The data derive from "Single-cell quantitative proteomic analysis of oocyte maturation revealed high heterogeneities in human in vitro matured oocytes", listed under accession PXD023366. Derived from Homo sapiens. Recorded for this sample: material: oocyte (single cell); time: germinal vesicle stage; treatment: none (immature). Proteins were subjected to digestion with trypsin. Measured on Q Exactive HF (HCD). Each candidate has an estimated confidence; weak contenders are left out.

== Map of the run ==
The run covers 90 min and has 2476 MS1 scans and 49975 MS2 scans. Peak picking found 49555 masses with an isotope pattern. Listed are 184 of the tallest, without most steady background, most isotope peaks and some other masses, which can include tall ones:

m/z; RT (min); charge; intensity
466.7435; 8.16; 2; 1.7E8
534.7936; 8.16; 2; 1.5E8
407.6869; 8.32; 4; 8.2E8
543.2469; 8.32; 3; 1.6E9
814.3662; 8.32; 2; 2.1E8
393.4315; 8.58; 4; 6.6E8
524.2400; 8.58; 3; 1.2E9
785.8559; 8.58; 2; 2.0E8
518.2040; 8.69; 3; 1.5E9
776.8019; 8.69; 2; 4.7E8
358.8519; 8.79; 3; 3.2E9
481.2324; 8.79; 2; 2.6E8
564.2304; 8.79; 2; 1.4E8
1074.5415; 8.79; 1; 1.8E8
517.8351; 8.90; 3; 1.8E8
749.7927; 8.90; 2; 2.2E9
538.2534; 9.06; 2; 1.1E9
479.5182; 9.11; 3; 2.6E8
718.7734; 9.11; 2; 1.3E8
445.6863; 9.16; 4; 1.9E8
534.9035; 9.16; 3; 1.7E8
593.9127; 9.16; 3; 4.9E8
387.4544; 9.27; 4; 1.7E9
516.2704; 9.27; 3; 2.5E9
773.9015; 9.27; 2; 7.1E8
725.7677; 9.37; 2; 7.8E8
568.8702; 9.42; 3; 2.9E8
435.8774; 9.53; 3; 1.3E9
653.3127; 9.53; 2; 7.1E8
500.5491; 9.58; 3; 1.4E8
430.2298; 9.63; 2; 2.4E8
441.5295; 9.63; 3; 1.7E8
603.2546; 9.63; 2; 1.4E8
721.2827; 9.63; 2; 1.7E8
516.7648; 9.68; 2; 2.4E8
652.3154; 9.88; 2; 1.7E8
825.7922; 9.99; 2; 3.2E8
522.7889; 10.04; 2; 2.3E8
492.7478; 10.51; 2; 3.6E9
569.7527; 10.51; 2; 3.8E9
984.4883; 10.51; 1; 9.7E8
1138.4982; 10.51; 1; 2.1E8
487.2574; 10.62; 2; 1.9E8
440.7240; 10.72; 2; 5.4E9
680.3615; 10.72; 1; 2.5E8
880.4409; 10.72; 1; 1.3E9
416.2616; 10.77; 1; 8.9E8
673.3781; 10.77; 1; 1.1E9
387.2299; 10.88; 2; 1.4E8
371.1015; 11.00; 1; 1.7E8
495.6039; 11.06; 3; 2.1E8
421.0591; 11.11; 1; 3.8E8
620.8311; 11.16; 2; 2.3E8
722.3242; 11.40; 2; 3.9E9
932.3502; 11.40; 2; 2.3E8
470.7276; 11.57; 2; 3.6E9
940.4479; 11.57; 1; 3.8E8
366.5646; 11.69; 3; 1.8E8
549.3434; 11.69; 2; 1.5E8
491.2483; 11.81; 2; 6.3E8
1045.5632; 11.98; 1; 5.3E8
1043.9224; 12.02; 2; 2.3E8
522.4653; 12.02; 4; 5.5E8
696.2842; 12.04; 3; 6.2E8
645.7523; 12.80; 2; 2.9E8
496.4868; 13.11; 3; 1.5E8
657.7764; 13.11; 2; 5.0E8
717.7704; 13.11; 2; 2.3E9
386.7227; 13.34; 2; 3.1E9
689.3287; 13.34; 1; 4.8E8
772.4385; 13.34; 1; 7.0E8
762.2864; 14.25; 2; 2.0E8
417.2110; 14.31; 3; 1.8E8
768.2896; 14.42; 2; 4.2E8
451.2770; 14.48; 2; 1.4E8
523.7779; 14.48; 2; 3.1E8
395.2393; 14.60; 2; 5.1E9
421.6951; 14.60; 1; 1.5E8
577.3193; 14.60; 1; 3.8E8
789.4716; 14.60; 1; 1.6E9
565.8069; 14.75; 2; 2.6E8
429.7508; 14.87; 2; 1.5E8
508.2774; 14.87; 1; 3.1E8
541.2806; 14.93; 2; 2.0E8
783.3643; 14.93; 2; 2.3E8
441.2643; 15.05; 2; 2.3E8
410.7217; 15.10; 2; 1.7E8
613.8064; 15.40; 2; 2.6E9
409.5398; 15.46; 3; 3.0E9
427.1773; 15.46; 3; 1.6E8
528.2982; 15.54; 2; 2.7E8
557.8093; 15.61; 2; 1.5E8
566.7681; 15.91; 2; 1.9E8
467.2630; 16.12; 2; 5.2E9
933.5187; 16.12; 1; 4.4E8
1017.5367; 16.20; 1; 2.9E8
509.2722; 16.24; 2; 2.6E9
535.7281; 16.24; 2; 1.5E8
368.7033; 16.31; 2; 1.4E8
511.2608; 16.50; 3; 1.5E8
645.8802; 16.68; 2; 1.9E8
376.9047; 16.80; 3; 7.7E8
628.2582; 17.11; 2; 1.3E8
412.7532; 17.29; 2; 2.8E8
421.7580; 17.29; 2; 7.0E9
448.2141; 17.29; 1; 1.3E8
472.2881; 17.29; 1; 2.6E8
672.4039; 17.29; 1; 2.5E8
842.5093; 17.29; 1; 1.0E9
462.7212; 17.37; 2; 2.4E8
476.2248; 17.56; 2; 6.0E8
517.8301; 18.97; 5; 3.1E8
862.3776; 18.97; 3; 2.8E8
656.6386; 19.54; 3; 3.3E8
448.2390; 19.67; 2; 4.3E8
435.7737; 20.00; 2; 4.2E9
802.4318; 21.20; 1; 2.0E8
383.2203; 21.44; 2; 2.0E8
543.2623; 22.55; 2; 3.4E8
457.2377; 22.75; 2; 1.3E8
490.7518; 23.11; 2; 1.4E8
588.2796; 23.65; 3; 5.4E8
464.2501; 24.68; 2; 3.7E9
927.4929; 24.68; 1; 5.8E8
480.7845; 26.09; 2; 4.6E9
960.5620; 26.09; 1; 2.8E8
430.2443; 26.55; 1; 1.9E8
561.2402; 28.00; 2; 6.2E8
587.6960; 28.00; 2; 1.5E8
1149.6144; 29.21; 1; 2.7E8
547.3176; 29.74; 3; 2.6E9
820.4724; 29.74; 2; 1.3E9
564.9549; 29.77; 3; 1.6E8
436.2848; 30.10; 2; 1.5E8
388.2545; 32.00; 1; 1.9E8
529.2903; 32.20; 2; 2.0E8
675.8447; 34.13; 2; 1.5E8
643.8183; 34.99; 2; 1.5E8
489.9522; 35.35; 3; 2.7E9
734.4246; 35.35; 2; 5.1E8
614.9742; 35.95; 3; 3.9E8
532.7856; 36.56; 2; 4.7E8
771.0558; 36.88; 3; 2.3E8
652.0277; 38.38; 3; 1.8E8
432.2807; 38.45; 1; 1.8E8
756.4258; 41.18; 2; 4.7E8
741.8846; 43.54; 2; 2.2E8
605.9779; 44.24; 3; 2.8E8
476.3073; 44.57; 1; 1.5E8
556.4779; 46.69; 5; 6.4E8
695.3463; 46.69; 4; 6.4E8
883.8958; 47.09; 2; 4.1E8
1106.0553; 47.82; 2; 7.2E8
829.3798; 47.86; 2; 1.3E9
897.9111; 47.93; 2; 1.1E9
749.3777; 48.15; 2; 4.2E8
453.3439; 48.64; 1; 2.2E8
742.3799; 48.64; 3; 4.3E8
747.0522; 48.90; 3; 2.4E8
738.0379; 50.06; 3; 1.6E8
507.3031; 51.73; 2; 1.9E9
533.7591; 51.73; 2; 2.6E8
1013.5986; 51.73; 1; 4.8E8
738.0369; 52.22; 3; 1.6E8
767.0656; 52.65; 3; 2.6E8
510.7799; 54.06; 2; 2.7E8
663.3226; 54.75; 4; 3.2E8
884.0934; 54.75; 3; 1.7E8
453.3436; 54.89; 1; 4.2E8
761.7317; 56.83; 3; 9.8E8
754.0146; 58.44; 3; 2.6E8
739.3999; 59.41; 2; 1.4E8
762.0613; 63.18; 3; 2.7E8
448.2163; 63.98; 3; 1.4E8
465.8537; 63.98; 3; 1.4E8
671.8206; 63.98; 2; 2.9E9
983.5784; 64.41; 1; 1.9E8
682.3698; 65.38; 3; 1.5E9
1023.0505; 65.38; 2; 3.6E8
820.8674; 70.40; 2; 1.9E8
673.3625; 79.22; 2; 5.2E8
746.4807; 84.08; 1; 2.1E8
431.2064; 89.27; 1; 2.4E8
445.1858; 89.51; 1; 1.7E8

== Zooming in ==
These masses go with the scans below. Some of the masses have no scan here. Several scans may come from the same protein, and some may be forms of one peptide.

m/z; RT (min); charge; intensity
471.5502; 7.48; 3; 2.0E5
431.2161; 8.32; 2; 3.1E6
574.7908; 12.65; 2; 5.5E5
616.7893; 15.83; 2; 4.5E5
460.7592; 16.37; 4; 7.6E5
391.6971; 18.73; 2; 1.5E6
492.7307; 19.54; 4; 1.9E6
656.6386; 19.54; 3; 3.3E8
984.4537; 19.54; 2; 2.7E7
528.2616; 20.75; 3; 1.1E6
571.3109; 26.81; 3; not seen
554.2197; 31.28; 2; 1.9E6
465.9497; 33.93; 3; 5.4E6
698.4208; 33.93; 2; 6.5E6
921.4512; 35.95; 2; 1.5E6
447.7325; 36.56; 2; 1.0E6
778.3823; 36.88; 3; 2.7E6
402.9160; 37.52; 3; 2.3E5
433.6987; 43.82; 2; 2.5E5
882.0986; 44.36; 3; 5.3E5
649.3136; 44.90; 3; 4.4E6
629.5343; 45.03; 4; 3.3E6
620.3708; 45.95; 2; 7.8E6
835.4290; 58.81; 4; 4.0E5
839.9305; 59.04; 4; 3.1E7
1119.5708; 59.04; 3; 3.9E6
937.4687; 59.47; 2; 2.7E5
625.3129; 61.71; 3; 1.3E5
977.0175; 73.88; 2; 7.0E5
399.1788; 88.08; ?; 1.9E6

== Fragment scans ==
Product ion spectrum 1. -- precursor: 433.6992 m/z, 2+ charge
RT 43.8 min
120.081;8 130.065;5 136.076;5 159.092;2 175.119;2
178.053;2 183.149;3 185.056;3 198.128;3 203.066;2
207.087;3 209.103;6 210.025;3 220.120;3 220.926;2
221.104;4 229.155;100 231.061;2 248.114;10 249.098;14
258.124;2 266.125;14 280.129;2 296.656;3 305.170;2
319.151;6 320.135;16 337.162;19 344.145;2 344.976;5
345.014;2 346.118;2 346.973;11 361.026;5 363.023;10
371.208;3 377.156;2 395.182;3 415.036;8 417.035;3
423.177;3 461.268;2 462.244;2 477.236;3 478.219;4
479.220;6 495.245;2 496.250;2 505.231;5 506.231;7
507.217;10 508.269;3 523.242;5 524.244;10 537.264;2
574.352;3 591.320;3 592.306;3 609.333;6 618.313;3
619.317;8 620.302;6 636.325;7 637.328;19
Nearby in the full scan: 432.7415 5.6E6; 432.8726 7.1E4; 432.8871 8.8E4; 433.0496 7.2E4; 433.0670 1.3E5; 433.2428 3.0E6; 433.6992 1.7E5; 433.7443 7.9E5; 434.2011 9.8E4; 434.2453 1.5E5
Likeliest peptide: no peptide assigned

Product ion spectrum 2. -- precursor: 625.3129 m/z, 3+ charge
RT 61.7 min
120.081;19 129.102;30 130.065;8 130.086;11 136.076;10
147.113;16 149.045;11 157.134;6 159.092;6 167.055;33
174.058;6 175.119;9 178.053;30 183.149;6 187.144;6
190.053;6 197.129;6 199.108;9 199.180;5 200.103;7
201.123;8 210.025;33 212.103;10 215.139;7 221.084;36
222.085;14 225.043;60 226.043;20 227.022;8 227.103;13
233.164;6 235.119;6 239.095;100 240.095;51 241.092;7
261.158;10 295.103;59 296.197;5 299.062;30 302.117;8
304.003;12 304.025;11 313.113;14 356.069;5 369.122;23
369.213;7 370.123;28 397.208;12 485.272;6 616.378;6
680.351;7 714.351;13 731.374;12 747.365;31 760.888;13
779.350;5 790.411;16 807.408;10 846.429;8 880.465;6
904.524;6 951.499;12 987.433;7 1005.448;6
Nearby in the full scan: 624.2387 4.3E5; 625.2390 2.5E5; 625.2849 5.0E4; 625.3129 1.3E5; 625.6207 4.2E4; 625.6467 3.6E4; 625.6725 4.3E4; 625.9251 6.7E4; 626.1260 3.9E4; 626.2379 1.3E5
Likeliest peptide: (ac)-MQLKPM(ox)EINPEMLNK - likely, 70% or (ac)-MQLKPMEINPEM(ox)LNK - unlikely, 15%
The fragments leave the site open.
Labelled peaks under the best match:
m/z 147.113: y1
m/z 261.158: y2
m/z 731.374: y6
m/z 174.058: b1
m/z 302.117: b2
m/z 129.102: y1-H2O
m/z 130.086: y1-NH3
m/z 714.351: y6-NH3

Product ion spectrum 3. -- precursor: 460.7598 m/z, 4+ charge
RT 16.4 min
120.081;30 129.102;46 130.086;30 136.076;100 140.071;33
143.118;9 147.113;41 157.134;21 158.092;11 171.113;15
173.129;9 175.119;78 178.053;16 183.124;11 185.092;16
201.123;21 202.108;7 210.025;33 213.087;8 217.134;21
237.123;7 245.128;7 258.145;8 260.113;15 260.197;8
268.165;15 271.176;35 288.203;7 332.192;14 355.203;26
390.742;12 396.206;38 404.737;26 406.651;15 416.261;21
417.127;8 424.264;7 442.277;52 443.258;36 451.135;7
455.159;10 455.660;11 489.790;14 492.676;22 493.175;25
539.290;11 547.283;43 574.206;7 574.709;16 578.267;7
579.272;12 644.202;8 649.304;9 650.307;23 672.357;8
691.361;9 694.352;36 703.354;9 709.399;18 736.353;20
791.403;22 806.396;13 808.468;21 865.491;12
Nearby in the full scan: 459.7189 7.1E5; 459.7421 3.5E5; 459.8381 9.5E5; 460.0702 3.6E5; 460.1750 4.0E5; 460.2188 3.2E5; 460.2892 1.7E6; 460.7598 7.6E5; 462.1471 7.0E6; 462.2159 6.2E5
Likeliest peptide: KSVHSVAVIGAPFSQGQK - confident, 99%
Labelled peaks:
m/z 147.113: y1
m/z 332.192: y3
m/z 547.283: y5
m/z 694.352: y6
m/z 791.403: y7
m/z 396.206: y7^2+
m/z 539.290: b5
m/z 709.399: b7
m/z 355.203: b7^2+
m/z 808.468: b8
m/z 404.737: b8^2+
m/z 489.790: b10^2+
m/z 129.102: y1-H2O
m/z 130.086: y1-NH3
m/z 258.145: y2-NH3
m/z 120.081: imm(F)

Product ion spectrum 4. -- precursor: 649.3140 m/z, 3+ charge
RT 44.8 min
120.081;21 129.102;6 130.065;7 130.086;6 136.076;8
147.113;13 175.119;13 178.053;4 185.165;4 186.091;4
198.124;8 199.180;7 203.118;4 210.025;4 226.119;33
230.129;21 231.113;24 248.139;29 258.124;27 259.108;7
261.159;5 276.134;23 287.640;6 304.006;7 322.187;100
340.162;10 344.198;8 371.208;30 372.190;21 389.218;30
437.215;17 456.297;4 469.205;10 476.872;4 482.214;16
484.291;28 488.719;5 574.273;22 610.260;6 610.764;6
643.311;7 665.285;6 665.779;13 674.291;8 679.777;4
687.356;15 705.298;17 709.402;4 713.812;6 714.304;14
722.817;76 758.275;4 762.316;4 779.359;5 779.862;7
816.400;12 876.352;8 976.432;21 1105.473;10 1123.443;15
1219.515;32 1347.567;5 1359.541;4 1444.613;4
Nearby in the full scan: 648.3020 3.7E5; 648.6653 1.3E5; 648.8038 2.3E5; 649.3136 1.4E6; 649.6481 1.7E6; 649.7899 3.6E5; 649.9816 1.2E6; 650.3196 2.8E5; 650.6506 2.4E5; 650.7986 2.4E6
Likeliest peptide: QFLLPQNEC(cam)ELHDFR - confident, 99%
Labelled peaks:
m/z 175.119: y1
m/z 322.187: y2
m/z 437.215: y3
m/z 574.273: y4
m/z 287.640: y4^2+
m/z 687.356: y5
m/z 816.400: y6
m/z 976.432: y7
m/z 488.719: y7^2+
m/z 1105.473: y8
m/z 1219.515: y9
m/z 610.260: y9^2+
m/z 1347.567: y10
m/z 674.291: y10^2+
m/z 722.817: y11^2+
m/z 779.359: y12^2+
m/z 276.134: b2
m/z 389.218: b3
m/z 665.285: y10-H2O^2+
m/z 665.779: y10-NH3^2+
m/z 713.812: y11-H2O^2+
m/z 714.304: y11-NH3^2+
m/z 258.124: b2-H2O
m/z 259.108: b2-NH3
m/z 371.208: b3-H2O
m/z 372.190: b3-NH3
m/z 484.291: b4-H2O
m/z 709.402: b6-H2O
m/z 248.139: a2
m/z 643.311: prec-H2O^3+
m/z 198.124: internal-PQ-CO
m/z 226.119: internal-PQ
m/z 261.159: internal-FL
m/z 340.162: internal-PQN
m/z 469.205: internal-PQNE
m/z 758.275: internal-PQNEC(cam)E
m/z 120.081: imm(F)
m/z 610.764: y9^2+ iso1
m/z 779.862: y12^2+ iso1

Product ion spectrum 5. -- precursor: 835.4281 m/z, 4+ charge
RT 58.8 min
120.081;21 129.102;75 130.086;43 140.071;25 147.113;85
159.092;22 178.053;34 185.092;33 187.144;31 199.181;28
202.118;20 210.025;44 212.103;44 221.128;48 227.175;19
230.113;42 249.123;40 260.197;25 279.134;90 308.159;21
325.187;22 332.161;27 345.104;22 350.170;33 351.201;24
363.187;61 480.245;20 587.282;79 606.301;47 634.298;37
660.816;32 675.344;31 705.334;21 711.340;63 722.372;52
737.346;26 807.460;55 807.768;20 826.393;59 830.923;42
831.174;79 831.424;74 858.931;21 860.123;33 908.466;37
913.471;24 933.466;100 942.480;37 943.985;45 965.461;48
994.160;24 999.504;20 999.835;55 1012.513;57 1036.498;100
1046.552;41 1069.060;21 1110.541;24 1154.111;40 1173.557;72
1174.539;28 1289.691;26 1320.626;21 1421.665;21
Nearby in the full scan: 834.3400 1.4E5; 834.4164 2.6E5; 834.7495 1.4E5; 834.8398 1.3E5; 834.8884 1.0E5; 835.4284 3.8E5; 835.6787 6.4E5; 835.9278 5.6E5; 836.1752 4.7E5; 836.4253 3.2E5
Likeliest peptide: QTIGNSC(cam)GTIGLIHAVANNQDKLGFED(-h2o)GSVLK - unlikely, 35% or QTIGNSC(cam)GTIGLIHAVANNQDKLGFE(-h2o)DGSVLK - unlikely, 25% or QTIGNSC(cam)GTIGLIHAVANNQDKLGFEDGS(-h2o)VLK - unlikely, 25%
The fragments leave the site open.
Labelled peaks under the best match:
m/z 147.113: y1
m/z 260.197: y2
m/z 933.466: y9
m/z 1046.552: y10
m/z 858.931: y16^2+
m/z 908.466: y17^2+
m/z 943.985: y18^2+
m/z 1012.513: y19^2+
m/z 675.344: y19^3+
m/z 1069.060: y20^2+
m/z 1154.111: y22^2+
m/z 860.123: y25^3+
m/z 913.471: y26^3+
m/z 942.480: y27^3+
m/z 999.504: y29^3+
m/z 230.113: b2
m/z 129.102: y1-H2O
m/z 130.086: y1-NH3
m/z 212.103: b2-H2O
m/z 325.187: b3-H2O
m/z 202.118: a2
m/z 830.923: prec-H2O^4+
m/z 831.174: prec-NH3^4+
m/z 120.081: imm(F)
m/z 831.424: prec-NH3^4+ iso1
m/z 999.835: y29^3+ iso1

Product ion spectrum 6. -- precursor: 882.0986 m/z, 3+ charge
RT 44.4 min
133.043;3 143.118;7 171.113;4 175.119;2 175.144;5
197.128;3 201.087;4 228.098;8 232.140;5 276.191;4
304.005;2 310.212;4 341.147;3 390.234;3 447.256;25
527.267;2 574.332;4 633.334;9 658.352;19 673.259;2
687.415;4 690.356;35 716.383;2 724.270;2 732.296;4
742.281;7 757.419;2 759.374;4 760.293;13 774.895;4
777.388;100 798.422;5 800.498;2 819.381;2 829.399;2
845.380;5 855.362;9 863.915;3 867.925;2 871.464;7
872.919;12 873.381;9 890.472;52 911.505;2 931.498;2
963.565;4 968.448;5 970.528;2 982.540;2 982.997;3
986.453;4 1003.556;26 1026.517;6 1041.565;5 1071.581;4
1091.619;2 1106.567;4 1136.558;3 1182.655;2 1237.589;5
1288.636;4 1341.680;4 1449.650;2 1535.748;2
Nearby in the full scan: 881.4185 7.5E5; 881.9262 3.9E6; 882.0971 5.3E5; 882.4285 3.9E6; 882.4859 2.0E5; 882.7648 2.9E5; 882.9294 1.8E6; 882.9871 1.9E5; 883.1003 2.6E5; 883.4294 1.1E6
Likeliest peptide: AVSDGYSCVTLGGDHSLAIGTISGHAR - probable, 90%
Labelled peaks:
m/z 175.119: y1
m/z 527.267: y5
m/z 798.422: y8
m/z 911.505: y9
m/z 982.540: y10
m/z 1182.655: y12
m/z 774.895: y16^2+
m/z 931.498: y19^2+
m/z 982.997: y20^2+
m/z 1026.517: y21^2+
m/z 1136.558: y23^2+
m/z 1237.589: y25^2+
m/z 171.113: b2
m/z 143.118: a2

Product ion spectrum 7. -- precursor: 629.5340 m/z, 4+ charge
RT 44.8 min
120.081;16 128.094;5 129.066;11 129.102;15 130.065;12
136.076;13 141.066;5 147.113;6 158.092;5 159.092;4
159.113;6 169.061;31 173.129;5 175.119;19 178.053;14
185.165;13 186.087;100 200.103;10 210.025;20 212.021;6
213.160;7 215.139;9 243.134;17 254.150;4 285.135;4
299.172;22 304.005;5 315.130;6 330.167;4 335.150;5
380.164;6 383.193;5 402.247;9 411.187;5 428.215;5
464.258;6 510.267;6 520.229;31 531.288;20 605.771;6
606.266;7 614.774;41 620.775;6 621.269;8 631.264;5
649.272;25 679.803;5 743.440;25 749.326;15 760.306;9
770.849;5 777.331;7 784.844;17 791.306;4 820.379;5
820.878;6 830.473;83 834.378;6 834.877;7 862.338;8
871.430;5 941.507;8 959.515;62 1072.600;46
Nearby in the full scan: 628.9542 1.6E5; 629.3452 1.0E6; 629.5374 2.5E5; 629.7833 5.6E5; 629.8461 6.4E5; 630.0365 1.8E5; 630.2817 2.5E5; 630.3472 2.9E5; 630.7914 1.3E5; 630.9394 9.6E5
Likeliest peptide: C(cam)FEKN(-nh3)EAIQAAHDAVAQEGQC(cam)R - likely, 70%
Labelled peaks:
m/z 175.119: y1
m/z 335.150: y2
m/z 520.229: y4
m/z 649.272: y5
m/z 777.331: y6
m/z 770.849: y14^2+
m/z 791.306: b6
m/z 862.338: b7
m/z 749.326: b13^2+
m/z 784.844: b14^2+
m/z 834.378: b15^2+
m/z 158.092: y1-NH3
m/z 631.264: y5-H2O
m/z 760.306: y6-NH3
m/z 380.164: y6-H2O^2+
m/z 614.774: b11-NH3^2+
m/z 299.172: internal-VAQ
m/z 315.130: internal-QEG
m/z 411.187: internal-N(-nh3)EAI
m/z 428.215: internal-VAQE
m/z 120.081: imm(F)
m/z 834.877: b15^2+ iso1

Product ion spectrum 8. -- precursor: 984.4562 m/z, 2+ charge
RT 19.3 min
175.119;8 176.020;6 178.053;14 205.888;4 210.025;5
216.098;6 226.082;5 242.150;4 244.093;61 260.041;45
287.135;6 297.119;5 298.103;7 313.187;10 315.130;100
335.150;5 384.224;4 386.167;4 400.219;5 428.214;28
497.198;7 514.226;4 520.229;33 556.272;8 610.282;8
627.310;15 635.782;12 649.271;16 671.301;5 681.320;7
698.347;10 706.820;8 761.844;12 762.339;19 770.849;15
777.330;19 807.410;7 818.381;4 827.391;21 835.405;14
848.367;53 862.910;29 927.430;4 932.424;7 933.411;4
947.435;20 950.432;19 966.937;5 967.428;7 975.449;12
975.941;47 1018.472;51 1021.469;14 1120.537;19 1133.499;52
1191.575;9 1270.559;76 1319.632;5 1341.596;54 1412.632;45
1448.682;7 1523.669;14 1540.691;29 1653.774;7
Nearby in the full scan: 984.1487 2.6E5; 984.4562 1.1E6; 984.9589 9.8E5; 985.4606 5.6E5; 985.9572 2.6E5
Likeliest peptide: NEAIQAAHDAVAQEGQC(cam)R - confident, 99%
Labelled peaks:
m/z 175.119: y1
m/z 335.150: y2
m/z 520.229: y4
m/z 649.271: y5
m/z 777.330: y6
m/z 848.367: y7
m/z 947.435: y8
m/z 1018.472: y9
m/z 1133.499: y10
m/z 1270.559: y11
m/z 635.782: y11^2+
m/z 1341.596: y12
m/z 671.301: y12^2+
m/z 1412.632: y13
m/z 706.820: y13^2+
m/z 1540.691: y14
m/z 770.849: y14^2+
m/z 1653.774: y15
m/z 827.391: y15^2+
m/z 862.910: y16^2+
m/z 927.430: y17^2+
m/z 244.093: b2
m/z 315.130: b3
m/z 428.214: b4
m/z 556.272: b5
m/z 627.310: b6
m/z 698.347: b7
m/z 835.405: b8
m/z 950.432: b9
m/z 1021.469: b10
m/z 1120.537: b11
m/z 1191.575: b12
m/z 1319.632: b13
m/z 1448.682: b14
m/z 1523.669: y14-NH3
m/z 761.844: y14-H2O^2+
m/z 762.339: y14-NH3^2+
m/z 226.082: b2-H2O
m/z 297.119: b3-H2O
m/z 298.103: b3-NH3
m/z 610.282: b6-NH3
m/z 681.320: b7-NH3
m/z 818.381: b8-NH3
m/z 932.424: b9-H2O
m/z 933.411: b9-NH3
m/z 216.098: a2
m/z 287.135: a3
m/z 400.219: a4
m/z 807.410: a8
m/z 975.449: prec-H2O^2+
m/z 975.941: prec-NH3^2+
m/z 242.150: internal-IQ
m/z 313.187: internal-AIQ
m/z 384.224: internal-AIQA
m/z 386.167: internal-AQEG

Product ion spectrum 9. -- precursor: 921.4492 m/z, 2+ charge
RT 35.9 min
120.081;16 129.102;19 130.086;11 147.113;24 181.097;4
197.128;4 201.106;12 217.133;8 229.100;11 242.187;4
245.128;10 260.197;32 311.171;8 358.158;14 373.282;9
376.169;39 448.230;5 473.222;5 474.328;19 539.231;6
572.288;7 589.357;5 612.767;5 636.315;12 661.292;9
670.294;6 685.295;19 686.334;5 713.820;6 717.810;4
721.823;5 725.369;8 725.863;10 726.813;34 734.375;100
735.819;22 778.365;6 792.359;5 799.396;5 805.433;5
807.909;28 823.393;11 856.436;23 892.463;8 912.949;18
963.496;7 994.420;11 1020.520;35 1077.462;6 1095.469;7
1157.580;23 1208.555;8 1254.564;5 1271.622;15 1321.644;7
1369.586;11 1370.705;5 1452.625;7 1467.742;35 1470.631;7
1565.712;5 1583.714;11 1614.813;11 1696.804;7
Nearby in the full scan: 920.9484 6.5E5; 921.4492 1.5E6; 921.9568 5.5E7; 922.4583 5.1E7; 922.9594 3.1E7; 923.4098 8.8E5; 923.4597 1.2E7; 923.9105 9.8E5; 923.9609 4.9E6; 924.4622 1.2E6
Likeliest peptide: no peptide assigned

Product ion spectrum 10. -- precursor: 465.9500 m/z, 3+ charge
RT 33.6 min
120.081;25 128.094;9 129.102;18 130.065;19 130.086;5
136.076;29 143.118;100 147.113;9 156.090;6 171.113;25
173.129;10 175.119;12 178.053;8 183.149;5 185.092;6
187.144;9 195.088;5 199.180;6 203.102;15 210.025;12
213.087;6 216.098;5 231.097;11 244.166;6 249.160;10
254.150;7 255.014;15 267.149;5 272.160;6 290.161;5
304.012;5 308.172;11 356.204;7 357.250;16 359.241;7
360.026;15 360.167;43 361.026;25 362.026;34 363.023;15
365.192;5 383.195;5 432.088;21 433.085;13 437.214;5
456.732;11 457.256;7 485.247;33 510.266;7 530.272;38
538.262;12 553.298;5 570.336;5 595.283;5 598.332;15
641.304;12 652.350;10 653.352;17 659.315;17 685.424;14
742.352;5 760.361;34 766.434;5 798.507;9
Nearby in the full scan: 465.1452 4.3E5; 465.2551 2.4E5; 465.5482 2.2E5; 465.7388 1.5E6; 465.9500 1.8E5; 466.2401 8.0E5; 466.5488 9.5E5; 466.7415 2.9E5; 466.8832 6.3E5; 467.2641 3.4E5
Likeliest peptide: RAQEILSQLPIK - probable, 90%
Labelled peaks:
m/z 147.113: y1
m/z 357.250: y3
m/z 685.424: y6
m/z 798.507: y7
m/z 356.204: b3
m/z 485.247: b4
m/z 598.332: b5
m/z 129.102: y1-H2O
m/z 130.086: y1-NH3
m/z 570.336: a5

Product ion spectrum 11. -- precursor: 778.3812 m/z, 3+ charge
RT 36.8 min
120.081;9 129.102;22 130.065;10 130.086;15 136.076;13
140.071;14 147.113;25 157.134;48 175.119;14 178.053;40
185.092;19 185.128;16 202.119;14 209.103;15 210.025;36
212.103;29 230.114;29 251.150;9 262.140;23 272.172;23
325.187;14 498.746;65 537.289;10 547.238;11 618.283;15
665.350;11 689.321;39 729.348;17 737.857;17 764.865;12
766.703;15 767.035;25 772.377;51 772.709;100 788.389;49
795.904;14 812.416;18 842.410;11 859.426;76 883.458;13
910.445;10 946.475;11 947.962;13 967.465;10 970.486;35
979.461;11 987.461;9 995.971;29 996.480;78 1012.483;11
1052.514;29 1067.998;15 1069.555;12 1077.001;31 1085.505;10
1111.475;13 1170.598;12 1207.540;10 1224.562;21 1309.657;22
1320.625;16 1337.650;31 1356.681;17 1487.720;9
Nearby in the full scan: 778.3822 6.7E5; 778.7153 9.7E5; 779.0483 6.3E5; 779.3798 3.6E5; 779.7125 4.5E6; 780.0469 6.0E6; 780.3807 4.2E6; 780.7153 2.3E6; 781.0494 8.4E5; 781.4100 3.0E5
Likeliest peptide: no confident match

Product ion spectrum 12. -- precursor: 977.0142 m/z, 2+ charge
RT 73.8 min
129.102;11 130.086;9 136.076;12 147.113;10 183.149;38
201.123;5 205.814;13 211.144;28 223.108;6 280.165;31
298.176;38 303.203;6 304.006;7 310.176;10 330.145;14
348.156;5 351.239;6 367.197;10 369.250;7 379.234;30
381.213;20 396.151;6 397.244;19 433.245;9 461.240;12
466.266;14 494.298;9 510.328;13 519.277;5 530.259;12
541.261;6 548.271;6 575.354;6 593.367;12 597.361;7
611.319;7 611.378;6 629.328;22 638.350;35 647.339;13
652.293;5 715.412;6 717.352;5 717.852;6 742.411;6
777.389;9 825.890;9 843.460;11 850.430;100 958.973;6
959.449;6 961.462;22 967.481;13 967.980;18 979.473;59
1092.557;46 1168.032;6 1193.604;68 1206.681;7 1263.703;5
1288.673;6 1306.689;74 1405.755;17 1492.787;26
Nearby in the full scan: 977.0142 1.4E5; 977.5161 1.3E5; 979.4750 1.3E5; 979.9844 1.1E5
Likeliest peptide: YSPLSVLTIEPDGSIAYK - confident, 99%
Labelled peaks:
m/z 147.113: y1
m/z 310.176: y2
m/z 381.213: y3
m/z 494.298: y4
m/z 638.350: y6
m/z 850.430: y8
m/z 979.473: y9
m/z 1092.557: y10
m/z 1193.604: y11
m/z 1306.689: y12
m/z 1405.755: y13
m/z 1492.787: y14
m/z 348.156: b3
m/z 461.240: b4
m/z 548.271: b5
m/z 647.339: b6
m/z 129.102: y1-H2O
m/z 130.086: y1-NH3
m/z 961.462: y9-H2O
m/z 1288.673: y12-H2O
m/z 330.145: b3-H2O
m/z 530.259: b5-H2O
m/z 629.328: b6-H2O
m/z 742.411: b7-H2O
m/z 843.460: b8-H2O
m/z 223.108: a2
m/z 433.245: a4
m/z 183.149: internal-PL-CO
m/z 201.123: internal-LS
m/z 211.144: internal-PL
m/z 280.165: internal-SPL-H2O
m/z 298.176: internal-SPL
m/z 397.244: internal-PLSV
m/z 510.328: internal-PLSVL
m/z 541.261: internal-PDGSIA
m/z 611.378: internal-PLSVLT
m/z 136.076: imm(Y)

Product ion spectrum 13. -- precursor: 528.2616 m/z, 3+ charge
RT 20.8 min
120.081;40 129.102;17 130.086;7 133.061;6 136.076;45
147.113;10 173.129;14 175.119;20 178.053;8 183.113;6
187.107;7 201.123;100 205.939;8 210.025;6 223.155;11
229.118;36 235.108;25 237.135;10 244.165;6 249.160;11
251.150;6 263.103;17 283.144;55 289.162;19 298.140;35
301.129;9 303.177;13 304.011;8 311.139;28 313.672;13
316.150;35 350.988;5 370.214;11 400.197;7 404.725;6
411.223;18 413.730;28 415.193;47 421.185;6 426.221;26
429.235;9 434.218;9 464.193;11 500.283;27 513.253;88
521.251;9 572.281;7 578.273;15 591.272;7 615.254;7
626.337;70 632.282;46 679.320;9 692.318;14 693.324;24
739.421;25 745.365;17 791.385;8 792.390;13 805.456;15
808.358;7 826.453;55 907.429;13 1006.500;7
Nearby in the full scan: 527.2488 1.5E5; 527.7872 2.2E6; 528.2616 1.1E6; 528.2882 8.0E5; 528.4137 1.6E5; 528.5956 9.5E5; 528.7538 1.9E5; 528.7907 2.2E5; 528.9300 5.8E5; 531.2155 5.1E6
Likeliest peptide: IYYHVVETGSMGAR - probable, 90%
Labelled peaks:
m/z 175.119: y1
m/z 303.177: y3
m/z 434.218: y4
m/z 521.251: y5
m/z 578.273: y6
m/z 679.320: y7
m/z 808.358: y8
m/z 907.429: y9
m/z 1006.500: y10
m/z 572.281: y11^2+
m/z 249.160: a2
m/z 136.076: imm(Y)
Probable co-eluting peptide: DLSLLSHGGR, 2+, precursor 527.79. Ions: b2 229.118, y3 289.162, b3 316.150, y4 426.221, b4 429.235, y5 513.253, y6 626.337, y7 739.421, y8 826.453

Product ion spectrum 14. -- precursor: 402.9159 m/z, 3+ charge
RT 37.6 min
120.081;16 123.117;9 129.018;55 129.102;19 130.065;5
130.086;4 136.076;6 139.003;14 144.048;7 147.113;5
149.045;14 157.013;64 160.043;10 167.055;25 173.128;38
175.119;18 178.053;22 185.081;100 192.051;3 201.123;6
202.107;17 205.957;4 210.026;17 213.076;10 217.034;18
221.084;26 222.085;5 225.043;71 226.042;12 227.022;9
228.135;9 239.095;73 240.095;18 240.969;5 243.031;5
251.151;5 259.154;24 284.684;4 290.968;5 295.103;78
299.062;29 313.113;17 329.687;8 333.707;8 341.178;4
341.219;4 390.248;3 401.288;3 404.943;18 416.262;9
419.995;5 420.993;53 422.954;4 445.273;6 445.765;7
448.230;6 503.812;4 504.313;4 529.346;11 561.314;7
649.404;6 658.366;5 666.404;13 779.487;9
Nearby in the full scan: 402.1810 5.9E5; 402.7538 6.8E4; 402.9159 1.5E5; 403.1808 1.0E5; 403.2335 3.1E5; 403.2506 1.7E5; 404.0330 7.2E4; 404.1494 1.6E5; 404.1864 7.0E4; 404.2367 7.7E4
Likeliest peptide: SLVQLHLAGLR - probable, 90%
Labelled peaks:
m/z 175.119: y1
m/z 416.262: y4
m/z 529.346: y5
m/z 666.404: y6
m/z 333.707: y6^2+
m/z 779.487: y7
m/z 390.248: y7^2+
m/z 503.812: y9^2+
m/z 201.123: b2
m/z 445.765: y8-NH3^2+
m/z 173.128: a2
m/z 504.313: y9^2+ iso1

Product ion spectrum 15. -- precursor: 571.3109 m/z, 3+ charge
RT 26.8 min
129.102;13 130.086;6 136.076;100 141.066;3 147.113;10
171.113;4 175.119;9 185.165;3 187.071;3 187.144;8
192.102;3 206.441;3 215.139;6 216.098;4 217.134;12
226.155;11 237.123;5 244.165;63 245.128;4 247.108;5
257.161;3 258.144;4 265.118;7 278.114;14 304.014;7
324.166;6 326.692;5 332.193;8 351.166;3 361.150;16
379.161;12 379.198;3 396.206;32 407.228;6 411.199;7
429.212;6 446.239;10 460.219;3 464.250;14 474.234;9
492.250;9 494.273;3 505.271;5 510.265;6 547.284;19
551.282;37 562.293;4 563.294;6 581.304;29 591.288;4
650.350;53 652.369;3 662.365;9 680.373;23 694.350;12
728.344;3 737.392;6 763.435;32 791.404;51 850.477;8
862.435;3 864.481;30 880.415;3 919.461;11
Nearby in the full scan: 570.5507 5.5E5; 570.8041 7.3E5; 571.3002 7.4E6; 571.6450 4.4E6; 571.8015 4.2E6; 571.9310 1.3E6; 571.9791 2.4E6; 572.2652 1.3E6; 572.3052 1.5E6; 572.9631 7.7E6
Against scan 3, this peptide measures about 128.10 Da lighter. The peaks in common include scan 3's y1, y3, y5, y6, y7 and y7^2+. Moved by the same mass: scan 3's b5 to 411.199 (b4 here), b7 to 581.304 (b6 here), b8 to 680.373 (b7 here).
Likeliest peptide: SVHSVAVIGAPFSQGQK - confident, 99%
Labelled peaks:
m/z 147.113: y1
m/z 332.193: y3
m/z 547.284: y5
m/z 694.350: y6
m/z 791.404: y7
m/z 396.206: y7^2+
m/z 862.435: y8
m/z 919.461: y9
m/z 324.166: b3
m/z 411.199: b4
m/z 510.265: b5
m/z 581.304: b6
m/z 680.373: b7
m/z 850.477: b9
m/z 129.102: y1-H2O
m/z 130.086: y1-NH3
m/z 257.161: y2-H2O
m/z 258.144: y2-NH3
m/z 563.294: b6-H2O
m/z 662.365: b7-H2O
m/z 460.219: internal-PFSQ
Probable co-eluting peptide: GGYTLVSGYPK, 2+, precursor 571.30. Ions: y2 244.165, b3 278.114, b4 379.161, y3 407.228, y4 464.250, y5 551.282, y6 650.350, y7 763.435, y8 864.481

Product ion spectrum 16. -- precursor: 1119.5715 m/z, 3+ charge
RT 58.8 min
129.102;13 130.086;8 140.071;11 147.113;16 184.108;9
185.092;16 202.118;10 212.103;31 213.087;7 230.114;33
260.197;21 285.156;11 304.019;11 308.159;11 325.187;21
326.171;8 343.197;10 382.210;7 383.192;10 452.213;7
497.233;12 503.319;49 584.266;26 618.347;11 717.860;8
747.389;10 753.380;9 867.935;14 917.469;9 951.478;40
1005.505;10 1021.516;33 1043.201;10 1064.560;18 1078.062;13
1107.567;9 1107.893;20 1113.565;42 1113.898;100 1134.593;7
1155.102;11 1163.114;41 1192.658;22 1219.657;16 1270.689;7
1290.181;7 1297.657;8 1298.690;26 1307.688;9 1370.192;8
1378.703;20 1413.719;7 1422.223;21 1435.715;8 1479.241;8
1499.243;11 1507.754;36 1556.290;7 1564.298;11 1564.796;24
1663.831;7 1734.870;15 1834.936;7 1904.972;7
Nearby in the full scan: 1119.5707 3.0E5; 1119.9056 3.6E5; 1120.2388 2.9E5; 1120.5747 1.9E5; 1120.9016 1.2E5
Likeliest peptide: QTIGNSC(cam)GTIGLIHAVANNQDKLGFEDGSVLK - confident, 99%
Labelled peaks:
m/z 147.113: y1
m/z 260.197: y2
m/z 503.319: y5
m/z 618.347: y6
m/z 747.389: y7
m/z 951.478: y9
m/z 1064.560: y10
m/z 1192.658: y11
m/z 1307.688: y12
m/z 1663.831: y15
m/z 1734.870: y16
m/z 867.935: y16^2+
m/z 917.469: y17^2+
m/z 1904.972: y18
m/z 1021.516: y19^2+
m/z 1078.062: y20^2+
m/z 1134.593: y21^2+
m/z 1163.114: y22^2+
m/z 1219.657: y23^2+
m/z 1298.690: y25^2+
m/z 1378.703: y26^2+
m/z 1422.223: y27^2+
m/z 1479.241: y28^2+
m/z 1507.754: y29^2+
m/z 1005.505: y29^3+
m/z 1564.298: y30^2+
m/z 1043.201: y30^3+
m/z 230.114: b2
m/z 343.197: b3
m/z 1370.192: b26^2+
m/z 129.102: y1-H2O
m/z 130.086: y1-NH3
m/z 1290.181: y25-NH3^2+
m/z 1413.719: y27-NH3^2+
m/z 1499.243: y29-NH3^2+
m/z 212.103: b2-H2O
m/z 213.087: b2-NH3
m/z 325.187: b3-H2O
m/z 326.171: b3-NH3
m/z 382.210: b4-H2O
m/z 383.192: b4-NH3
m/z 497.233: b5-NH3
m/z 584.266: b6-NH3
m/z 1297.657: b13-H2O
m/z 717.860: b14-H2O^2+
m/z 753.380: b15-H2O^2+
m/z 202.118: a2
m/z 1113.565: prec-H2O^3+
m/z 1113.898: prec-NH3^3+
m/z 285.156: internal-IGN
m/z 1564.796: y30^2+ iso1

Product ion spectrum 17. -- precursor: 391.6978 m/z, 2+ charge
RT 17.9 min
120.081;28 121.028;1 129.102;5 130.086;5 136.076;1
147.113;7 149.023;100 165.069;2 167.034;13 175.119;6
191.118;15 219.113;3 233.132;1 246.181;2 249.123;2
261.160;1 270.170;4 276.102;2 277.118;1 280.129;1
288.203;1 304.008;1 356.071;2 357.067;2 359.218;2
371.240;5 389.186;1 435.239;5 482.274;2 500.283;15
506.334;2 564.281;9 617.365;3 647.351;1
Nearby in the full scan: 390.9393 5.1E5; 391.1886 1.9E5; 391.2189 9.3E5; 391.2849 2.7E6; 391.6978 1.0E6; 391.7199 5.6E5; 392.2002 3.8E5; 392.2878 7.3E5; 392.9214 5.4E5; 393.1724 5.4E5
Likeliest peptide: AFM(ox)AAQK - probable, 85%
Labelled peaks:
m/z 147.113: y1
m/z 564.281: y5
m/z 219.113: b2
m/z 129.102: y1-H2O
m/z 130.086: y1-NH3
m/z 500.283: y5-CH4SO
m/z 647.351: y6-CH4SO
m/z 191.118: a2
m/z 120.081: imm(F)

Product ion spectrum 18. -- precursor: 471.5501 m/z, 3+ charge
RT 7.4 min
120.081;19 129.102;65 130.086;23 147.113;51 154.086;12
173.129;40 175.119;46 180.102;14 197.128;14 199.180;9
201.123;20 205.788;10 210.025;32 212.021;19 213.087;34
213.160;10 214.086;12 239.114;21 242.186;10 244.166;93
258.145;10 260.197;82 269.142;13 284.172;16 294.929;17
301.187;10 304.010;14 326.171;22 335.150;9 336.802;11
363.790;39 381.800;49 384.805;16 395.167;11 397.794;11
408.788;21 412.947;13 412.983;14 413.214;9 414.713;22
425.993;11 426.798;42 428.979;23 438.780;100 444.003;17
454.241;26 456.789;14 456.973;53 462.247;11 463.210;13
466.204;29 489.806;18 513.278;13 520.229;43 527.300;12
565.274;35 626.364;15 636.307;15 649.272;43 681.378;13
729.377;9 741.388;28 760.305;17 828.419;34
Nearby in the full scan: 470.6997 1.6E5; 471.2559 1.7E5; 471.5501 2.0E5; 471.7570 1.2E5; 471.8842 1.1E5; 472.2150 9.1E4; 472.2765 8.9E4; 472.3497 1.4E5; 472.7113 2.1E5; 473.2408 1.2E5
Against scan 8, the neutral mass is about 555.27 Da lighter. The peaks in common include that scan's y1, y2, y4 and y5. Shifted by that mass: that scan's b9 to 395.167 (b4 here), b10 to 466.204 (b5 here), b11 to 565.274 (b6 here), b12 to 636.307 (b7 here), y9 to 463.210 (y3 here).
Likeliest peptide: AAHDAVAQEGQC(cam)R - confident, 99%
Labelled peaks:
m/z 175.119: y1
m/z 335.150: y2
m/z 463.210: y3
m/z 520.229: y4
m/z 649.272: y5
m/z 395.167: b4
m/z 466.204: b5
m/z 565.274: b6
m/z 636.307: b7
m/z 760.305: y6-NH3

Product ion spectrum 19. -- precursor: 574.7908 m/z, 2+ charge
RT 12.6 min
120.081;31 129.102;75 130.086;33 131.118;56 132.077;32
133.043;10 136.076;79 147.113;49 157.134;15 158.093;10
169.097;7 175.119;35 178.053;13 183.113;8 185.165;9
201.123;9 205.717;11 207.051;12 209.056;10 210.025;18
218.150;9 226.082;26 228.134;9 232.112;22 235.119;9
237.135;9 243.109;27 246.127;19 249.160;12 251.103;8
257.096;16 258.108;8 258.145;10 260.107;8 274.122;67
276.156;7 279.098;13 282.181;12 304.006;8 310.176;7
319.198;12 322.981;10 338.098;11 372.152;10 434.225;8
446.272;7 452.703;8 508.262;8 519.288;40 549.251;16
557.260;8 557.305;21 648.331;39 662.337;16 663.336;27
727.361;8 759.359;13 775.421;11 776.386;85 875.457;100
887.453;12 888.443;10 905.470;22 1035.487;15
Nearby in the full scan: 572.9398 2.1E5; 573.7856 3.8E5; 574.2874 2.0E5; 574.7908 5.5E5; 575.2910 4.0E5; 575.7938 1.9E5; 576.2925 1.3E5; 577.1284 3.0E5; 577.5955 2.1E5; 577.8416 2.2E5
Likeliest peptide: LC(cam)VQESASVR - confident, 99%
Labelled peaks:
m/z 175.119: y1
m/z 519.288: y5
m/z 648.331: y6
m/z 776.386: y7
m/z 875.457: y8
m/z 1035.487: y9
m/z 274.122: b2
m/z 158.093: y1-NH3
m/z 759.359: y7-NH3
m/z 246.127: a2
m/z 258.145: internal-ASV
m/z 133.043: imm(C(cam))
Probable co-eluting peptide: NQEILDDTAK, 2+, precursor 573.79. Ions: y1 147.113, y2 218.150, b2 243.109, y3 319.198, b3 372.152, y4 434.225, y5 549.251, y6 662.337, y7 775.421

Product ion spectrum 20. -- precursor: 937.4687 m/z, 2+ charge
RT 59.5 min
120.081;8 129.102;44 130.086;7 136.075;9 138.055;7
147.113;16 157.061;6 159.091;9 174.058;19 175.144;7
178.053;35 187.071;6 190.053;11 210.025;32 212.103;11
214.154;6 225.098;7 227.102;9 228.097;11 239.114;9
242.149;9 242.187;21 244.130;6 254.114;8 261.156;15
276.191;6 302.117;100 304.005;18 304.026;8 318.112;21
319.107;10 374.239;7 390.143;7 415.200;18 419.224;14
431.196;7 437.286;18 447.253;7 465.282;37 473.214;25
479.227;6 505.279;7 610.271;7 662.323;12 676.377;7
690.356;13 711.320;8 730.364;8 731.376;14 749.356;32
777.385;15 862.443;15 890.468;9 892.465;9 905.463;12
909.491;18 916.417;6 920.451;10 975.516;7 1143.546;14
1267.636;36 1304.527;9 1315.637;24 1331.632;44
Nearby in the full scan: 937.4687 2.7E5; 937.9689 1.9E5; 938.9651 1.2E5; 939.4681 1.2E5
Likeliest peptide: (ac)-MQLKPM(ox)EINPEMLNK - confident, 99%
Labelled peaks:
m/z 147.113: y1
m/z 261.156: y2
m/z 374.239: y3
m/z 505.279: y4
m/z 731.376: y6
m/z 1331.632: y11
m/z 730.364: y12^2+
m/z 174.058: b1
m/z 302.117: b2
m/z 415.200: b3
m/z 916.417: b7
m/z 1143.546: b9
m/z 129.102: y1-H2O
m/z 130.086: y1-NH3
m/z 244.130: y2-NH3
m/z 1267.636: y11-CH4SO
m/z 905.463: prec-CH4SO^2+

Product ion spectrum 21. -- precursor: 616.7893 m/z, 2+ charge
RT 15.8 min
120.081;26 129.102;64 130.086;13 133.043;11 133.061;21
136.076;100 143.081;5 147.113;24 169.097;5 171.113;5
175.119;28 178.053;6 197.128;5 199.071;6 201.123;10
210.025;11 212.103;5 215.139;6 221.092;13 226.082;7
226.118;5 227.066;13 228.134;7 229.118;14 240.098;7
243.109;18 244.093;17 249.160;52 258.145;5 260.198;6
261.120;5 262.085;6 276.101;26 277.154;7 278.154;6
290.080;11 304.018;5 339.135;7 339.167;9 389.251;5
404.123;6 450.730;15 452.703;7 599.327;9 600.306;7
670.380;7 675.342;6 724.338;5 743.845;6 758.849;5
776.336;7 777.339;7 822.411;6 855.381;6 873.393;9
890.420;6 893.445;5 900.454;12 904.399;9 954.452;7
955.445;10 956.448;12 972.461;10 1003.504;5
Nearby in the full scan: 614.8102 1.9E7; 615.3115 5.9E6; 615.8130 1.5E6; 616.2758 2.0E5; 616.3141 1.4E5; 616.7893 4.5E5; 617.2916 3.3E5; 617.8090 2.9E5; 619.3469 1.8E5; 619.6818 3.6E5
Likeliest peptide: YGSPVHTMVQN - likely, 75%
Labelled peaks:
m/z 133.061: y1
m/z 261.120: y2
m/z 221.092: b2
m/z 873.393: b8
m/z 972.461: b9
m/z 243.109: y2-H2O
m/z 244.093: y2-NH3
m/z 724.338: b7-H2O
m/z 855.381: b8-H2O
m/z 954.452: b9-H2O
m/z 136.076: imm(Y)

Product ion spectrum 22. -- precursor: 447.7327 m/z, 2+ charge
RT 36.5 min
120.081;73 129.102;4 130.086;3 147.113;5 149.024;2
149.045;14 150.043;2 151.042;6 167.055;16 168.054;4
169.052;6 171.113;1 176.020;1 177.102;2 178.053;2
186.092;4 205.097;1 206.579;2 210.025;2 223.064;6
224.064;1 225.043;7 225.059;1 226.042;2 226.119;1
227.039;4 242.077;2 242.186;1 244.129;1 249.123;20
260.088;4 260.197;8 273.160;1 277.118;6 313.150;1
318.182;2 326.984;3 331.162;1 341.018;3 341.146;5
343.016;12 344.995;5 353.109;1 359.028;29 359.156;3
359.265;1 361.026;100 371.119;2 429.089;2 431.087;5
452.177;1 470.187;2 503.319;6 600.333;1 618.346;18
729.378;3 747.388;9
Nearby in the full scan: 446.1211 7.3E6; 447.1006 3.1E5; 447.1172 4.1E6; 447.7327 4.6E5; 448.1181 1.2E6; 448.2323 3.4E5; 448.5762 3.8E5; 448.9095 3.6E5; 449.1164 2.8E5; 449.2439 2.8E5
Relative to scan 16, this peptide measures about 2462.24 Da lighter. Recurring here: scan 16's y1, y2, y5, y6 and y7.
Likeliest peptide: FEDGSVLK - confident, 99%
Labelled peaks:
m/z 147.113: y1
m/z 260.197: y2
m/z 359.265: y3
m/z 503.319: y5
m/z 618.346: y6
m/z 747.388: y7
m/z 277.118: b2
m/z 129.102: y1-H2O
m/z 130.086: y1-NH3
m/z 242.186: y2-H2O
m/z 600.333: y6-H2O
m/z 729.378: y7-H2O
m/z 249.123: a2
m/z 226.119: internal-GSV-H2O
m/z 242.077: internal-DGS-H2O
m/z 244.129: internal-GSV
m/z 260.088: internal-DGS
m/z 359.156: internal-DGSV
m/z 120.081: imm(F)

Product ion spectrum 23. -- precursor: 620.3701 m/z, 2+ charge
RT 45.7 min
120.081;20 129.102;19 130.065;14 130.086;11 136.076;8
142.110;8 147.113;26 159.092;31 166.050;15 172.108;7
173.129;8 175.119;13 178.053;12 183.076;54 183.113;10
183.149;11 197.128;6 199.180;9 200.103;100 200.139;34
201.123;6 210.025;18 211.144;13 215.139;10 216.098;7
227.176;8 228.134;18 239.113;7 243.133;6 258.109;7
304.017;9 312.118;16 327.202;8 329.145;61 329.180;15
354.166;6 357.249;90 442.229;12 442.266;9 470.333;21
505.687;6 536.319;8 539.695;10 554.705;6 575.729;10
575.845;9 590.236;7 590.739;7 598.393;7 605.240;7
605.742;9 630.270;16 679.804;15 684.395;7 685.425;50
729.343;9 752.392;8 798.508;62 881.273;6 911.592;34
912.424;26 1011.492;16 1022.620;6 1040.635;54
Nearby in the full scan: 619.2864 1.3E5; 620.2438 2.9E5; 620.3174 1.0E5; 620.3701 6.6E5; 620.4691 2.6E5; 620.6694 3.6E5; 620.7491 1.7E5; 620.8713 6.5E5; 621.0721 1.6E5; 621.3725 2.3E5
Against scan 10, this peptide measures about 156.10 Da lighter. Recurring here: that scan's y1, y3, y6 and y7. Shifted by that mass: that scan's b3 to 200.103 (b2 here), b4 to 329.145 (b3 here), b5 to 442.229 (b4 here).
Likeliest peptide: AQEILSQLPIK - confident, 99%
Labelled peaks:
m/z 147.113: y1
m/z 357.249: y3
m/z 470.333: y4
m/z 598.393: y5
m/z 685.425: y6
m/z 798.508: y7
m/z 911.592: y8
m/z 1040.635: y9
m/z 200.103: b2
m/z 329.145: b3
m/z 442.229: b4
m/z 129.102: y1-H2O
m/z 130.086: y1-NH3
m/z 1022.620: y9-H2O
m/z 575.845: y10-H2O^2+
m/z 183.076: b2-NH3
m/z 312.118: b3-NH3
m/z 752.392: b7-H2O
m/z 172.108: a2
m/z 173.129: internal-LS-CO
m/z 183.113: internal-LS-H2O
m/z 183.149: internal-LP-CO
m/z 199.180: internal-IL-CO
m/z 201.123: internal-LS
m/z 211.144: internal-LP
m/z 215.139: internal-EI-CO
m/z 216.098: internal-SQ
m/z 227.176: internal-IL
m/z 243.133: internal-EI
m/z 258.109: internal-QE
m/z 329.180: internal-LSQ
m/z 442.266: internal-ILSQ
Probable co-eluting peptide: NLVC(cam)TDLFTR, 2+, precursor 619.82. Ions: y1 175.119, b2 228.134, b3 327.202, y4 536.319, y7 912.424, y8 1011.492

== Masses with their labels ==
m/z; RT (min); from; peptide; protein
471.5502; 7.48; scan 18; AAHDAVAQEGQC(cam)R; UCHL1
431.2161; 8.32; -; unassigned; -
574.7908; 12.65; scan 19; LC(cam)VQESASVR; ITPR1
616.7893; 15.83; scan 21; YGSPVHTMVQN (uncertain); GDF9, if the peptide is right
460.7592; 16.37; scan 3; KSVHSVAVIGAPFSQGQK; ARG2
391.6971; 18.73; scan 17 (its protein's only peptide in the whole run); AFM(ox)AAQK; ESRP1 (rests on one peptide)
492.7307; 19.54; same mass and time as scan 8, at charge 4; NEAIQAAHDAVAQEGQC(cam)R; UCHL1
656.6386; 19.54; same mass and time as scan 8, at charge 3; NEAIQAAHDAVAQEGQC(cam)R; UCHL1
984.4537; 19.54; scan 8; NEAIQAAHDAVAQEGQC(cam)R; UCHL1
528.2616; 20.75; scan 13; IYYHVVETGSMGAR; TM9SF2
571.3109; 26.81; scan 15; SVHSVAVIGAPFSQGQK; ARG2
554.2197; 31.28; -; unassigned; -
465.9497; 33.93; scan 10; RAQEILSQLPIK; GLRX
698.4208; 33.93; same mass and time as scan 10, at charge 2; RAQEILSQLPIK; GLRX
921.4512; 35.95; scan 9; unassigned; -
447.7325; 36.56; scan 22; FEDGSVLK; UCHL1
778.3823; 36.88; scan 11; unassigned; -
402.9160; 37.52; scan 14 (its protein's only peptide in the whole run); SLVQLHLAGLR; FBXL15 (rests on one peptide)
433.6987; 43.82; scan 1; unassigned; -
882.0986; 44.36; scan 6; AVSDGYSCVTLGGDHSLAIGTISGHAR; ARG2
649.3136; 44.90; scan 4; QFLLPQNEC(cam)ELHDFR; GDF9
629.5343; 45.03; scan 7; C(cam)FEKN(-nh3)EAIQAAHDAVAQEGQC(cam)R (uncertain); UCHL1, if the peptide is right
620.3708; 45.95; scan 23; AQEILSQLPIK; GLRX
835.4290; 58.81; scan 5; QTIGNSC(cam)GTIGLIHAVANNQDKLGFED(-h2o)GSVLK (site uncertain); UCHL1
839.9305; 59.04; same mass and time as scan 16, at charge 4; QTIGNSC(cam)GTIGLIHAVANNQDKLGFEDGSVLK; UCHL1
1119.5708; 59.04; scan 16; QTIGNSC(cam)GTIGLIHAVANNQDKLGFEDGSVLK; UCHL1
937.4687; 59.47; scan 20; (ac)-MQLKPM(ox)EINPEMLNK; UCHL1
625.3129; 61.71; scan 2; (ac)-MQLKPM(ox)EINPEMLNK (site uncertain); UCHL1
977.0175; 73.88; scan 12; YSPLSVLTIEPDGSIAYK; GDF9
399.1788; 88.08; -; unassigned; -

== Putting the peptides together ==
- Scans 2, 5, 8, 16, 18, 20 and 22: 5 peptides of Ubiquitin carboxyl-terminal hydrolase isozyme L1 (UCHL1, P09936). These scans cover residues 1-15, 84-115 and 136-153 of its 223 residues. Scan 7 may belong here too.
- Scans 3, 6 and 15: 3 peptides of Arginase-2, mitochondrial (ARG2, P78540). These scans cover residues 21-38 and 106-132 of its 354 residues.
- Scans 4 and 12: 2 peptides of Growth/differentiation factor 9 (GDF9, O60383). These scans cover residues 345-359 and 424-441 of its 454 residues. Scan 21 may belong here too.
- Scans 10 and 23: 2 peptides of Glutaredoxin-1 (GLRX, P35754). These scans cover residues 28-39 of its 106 residues.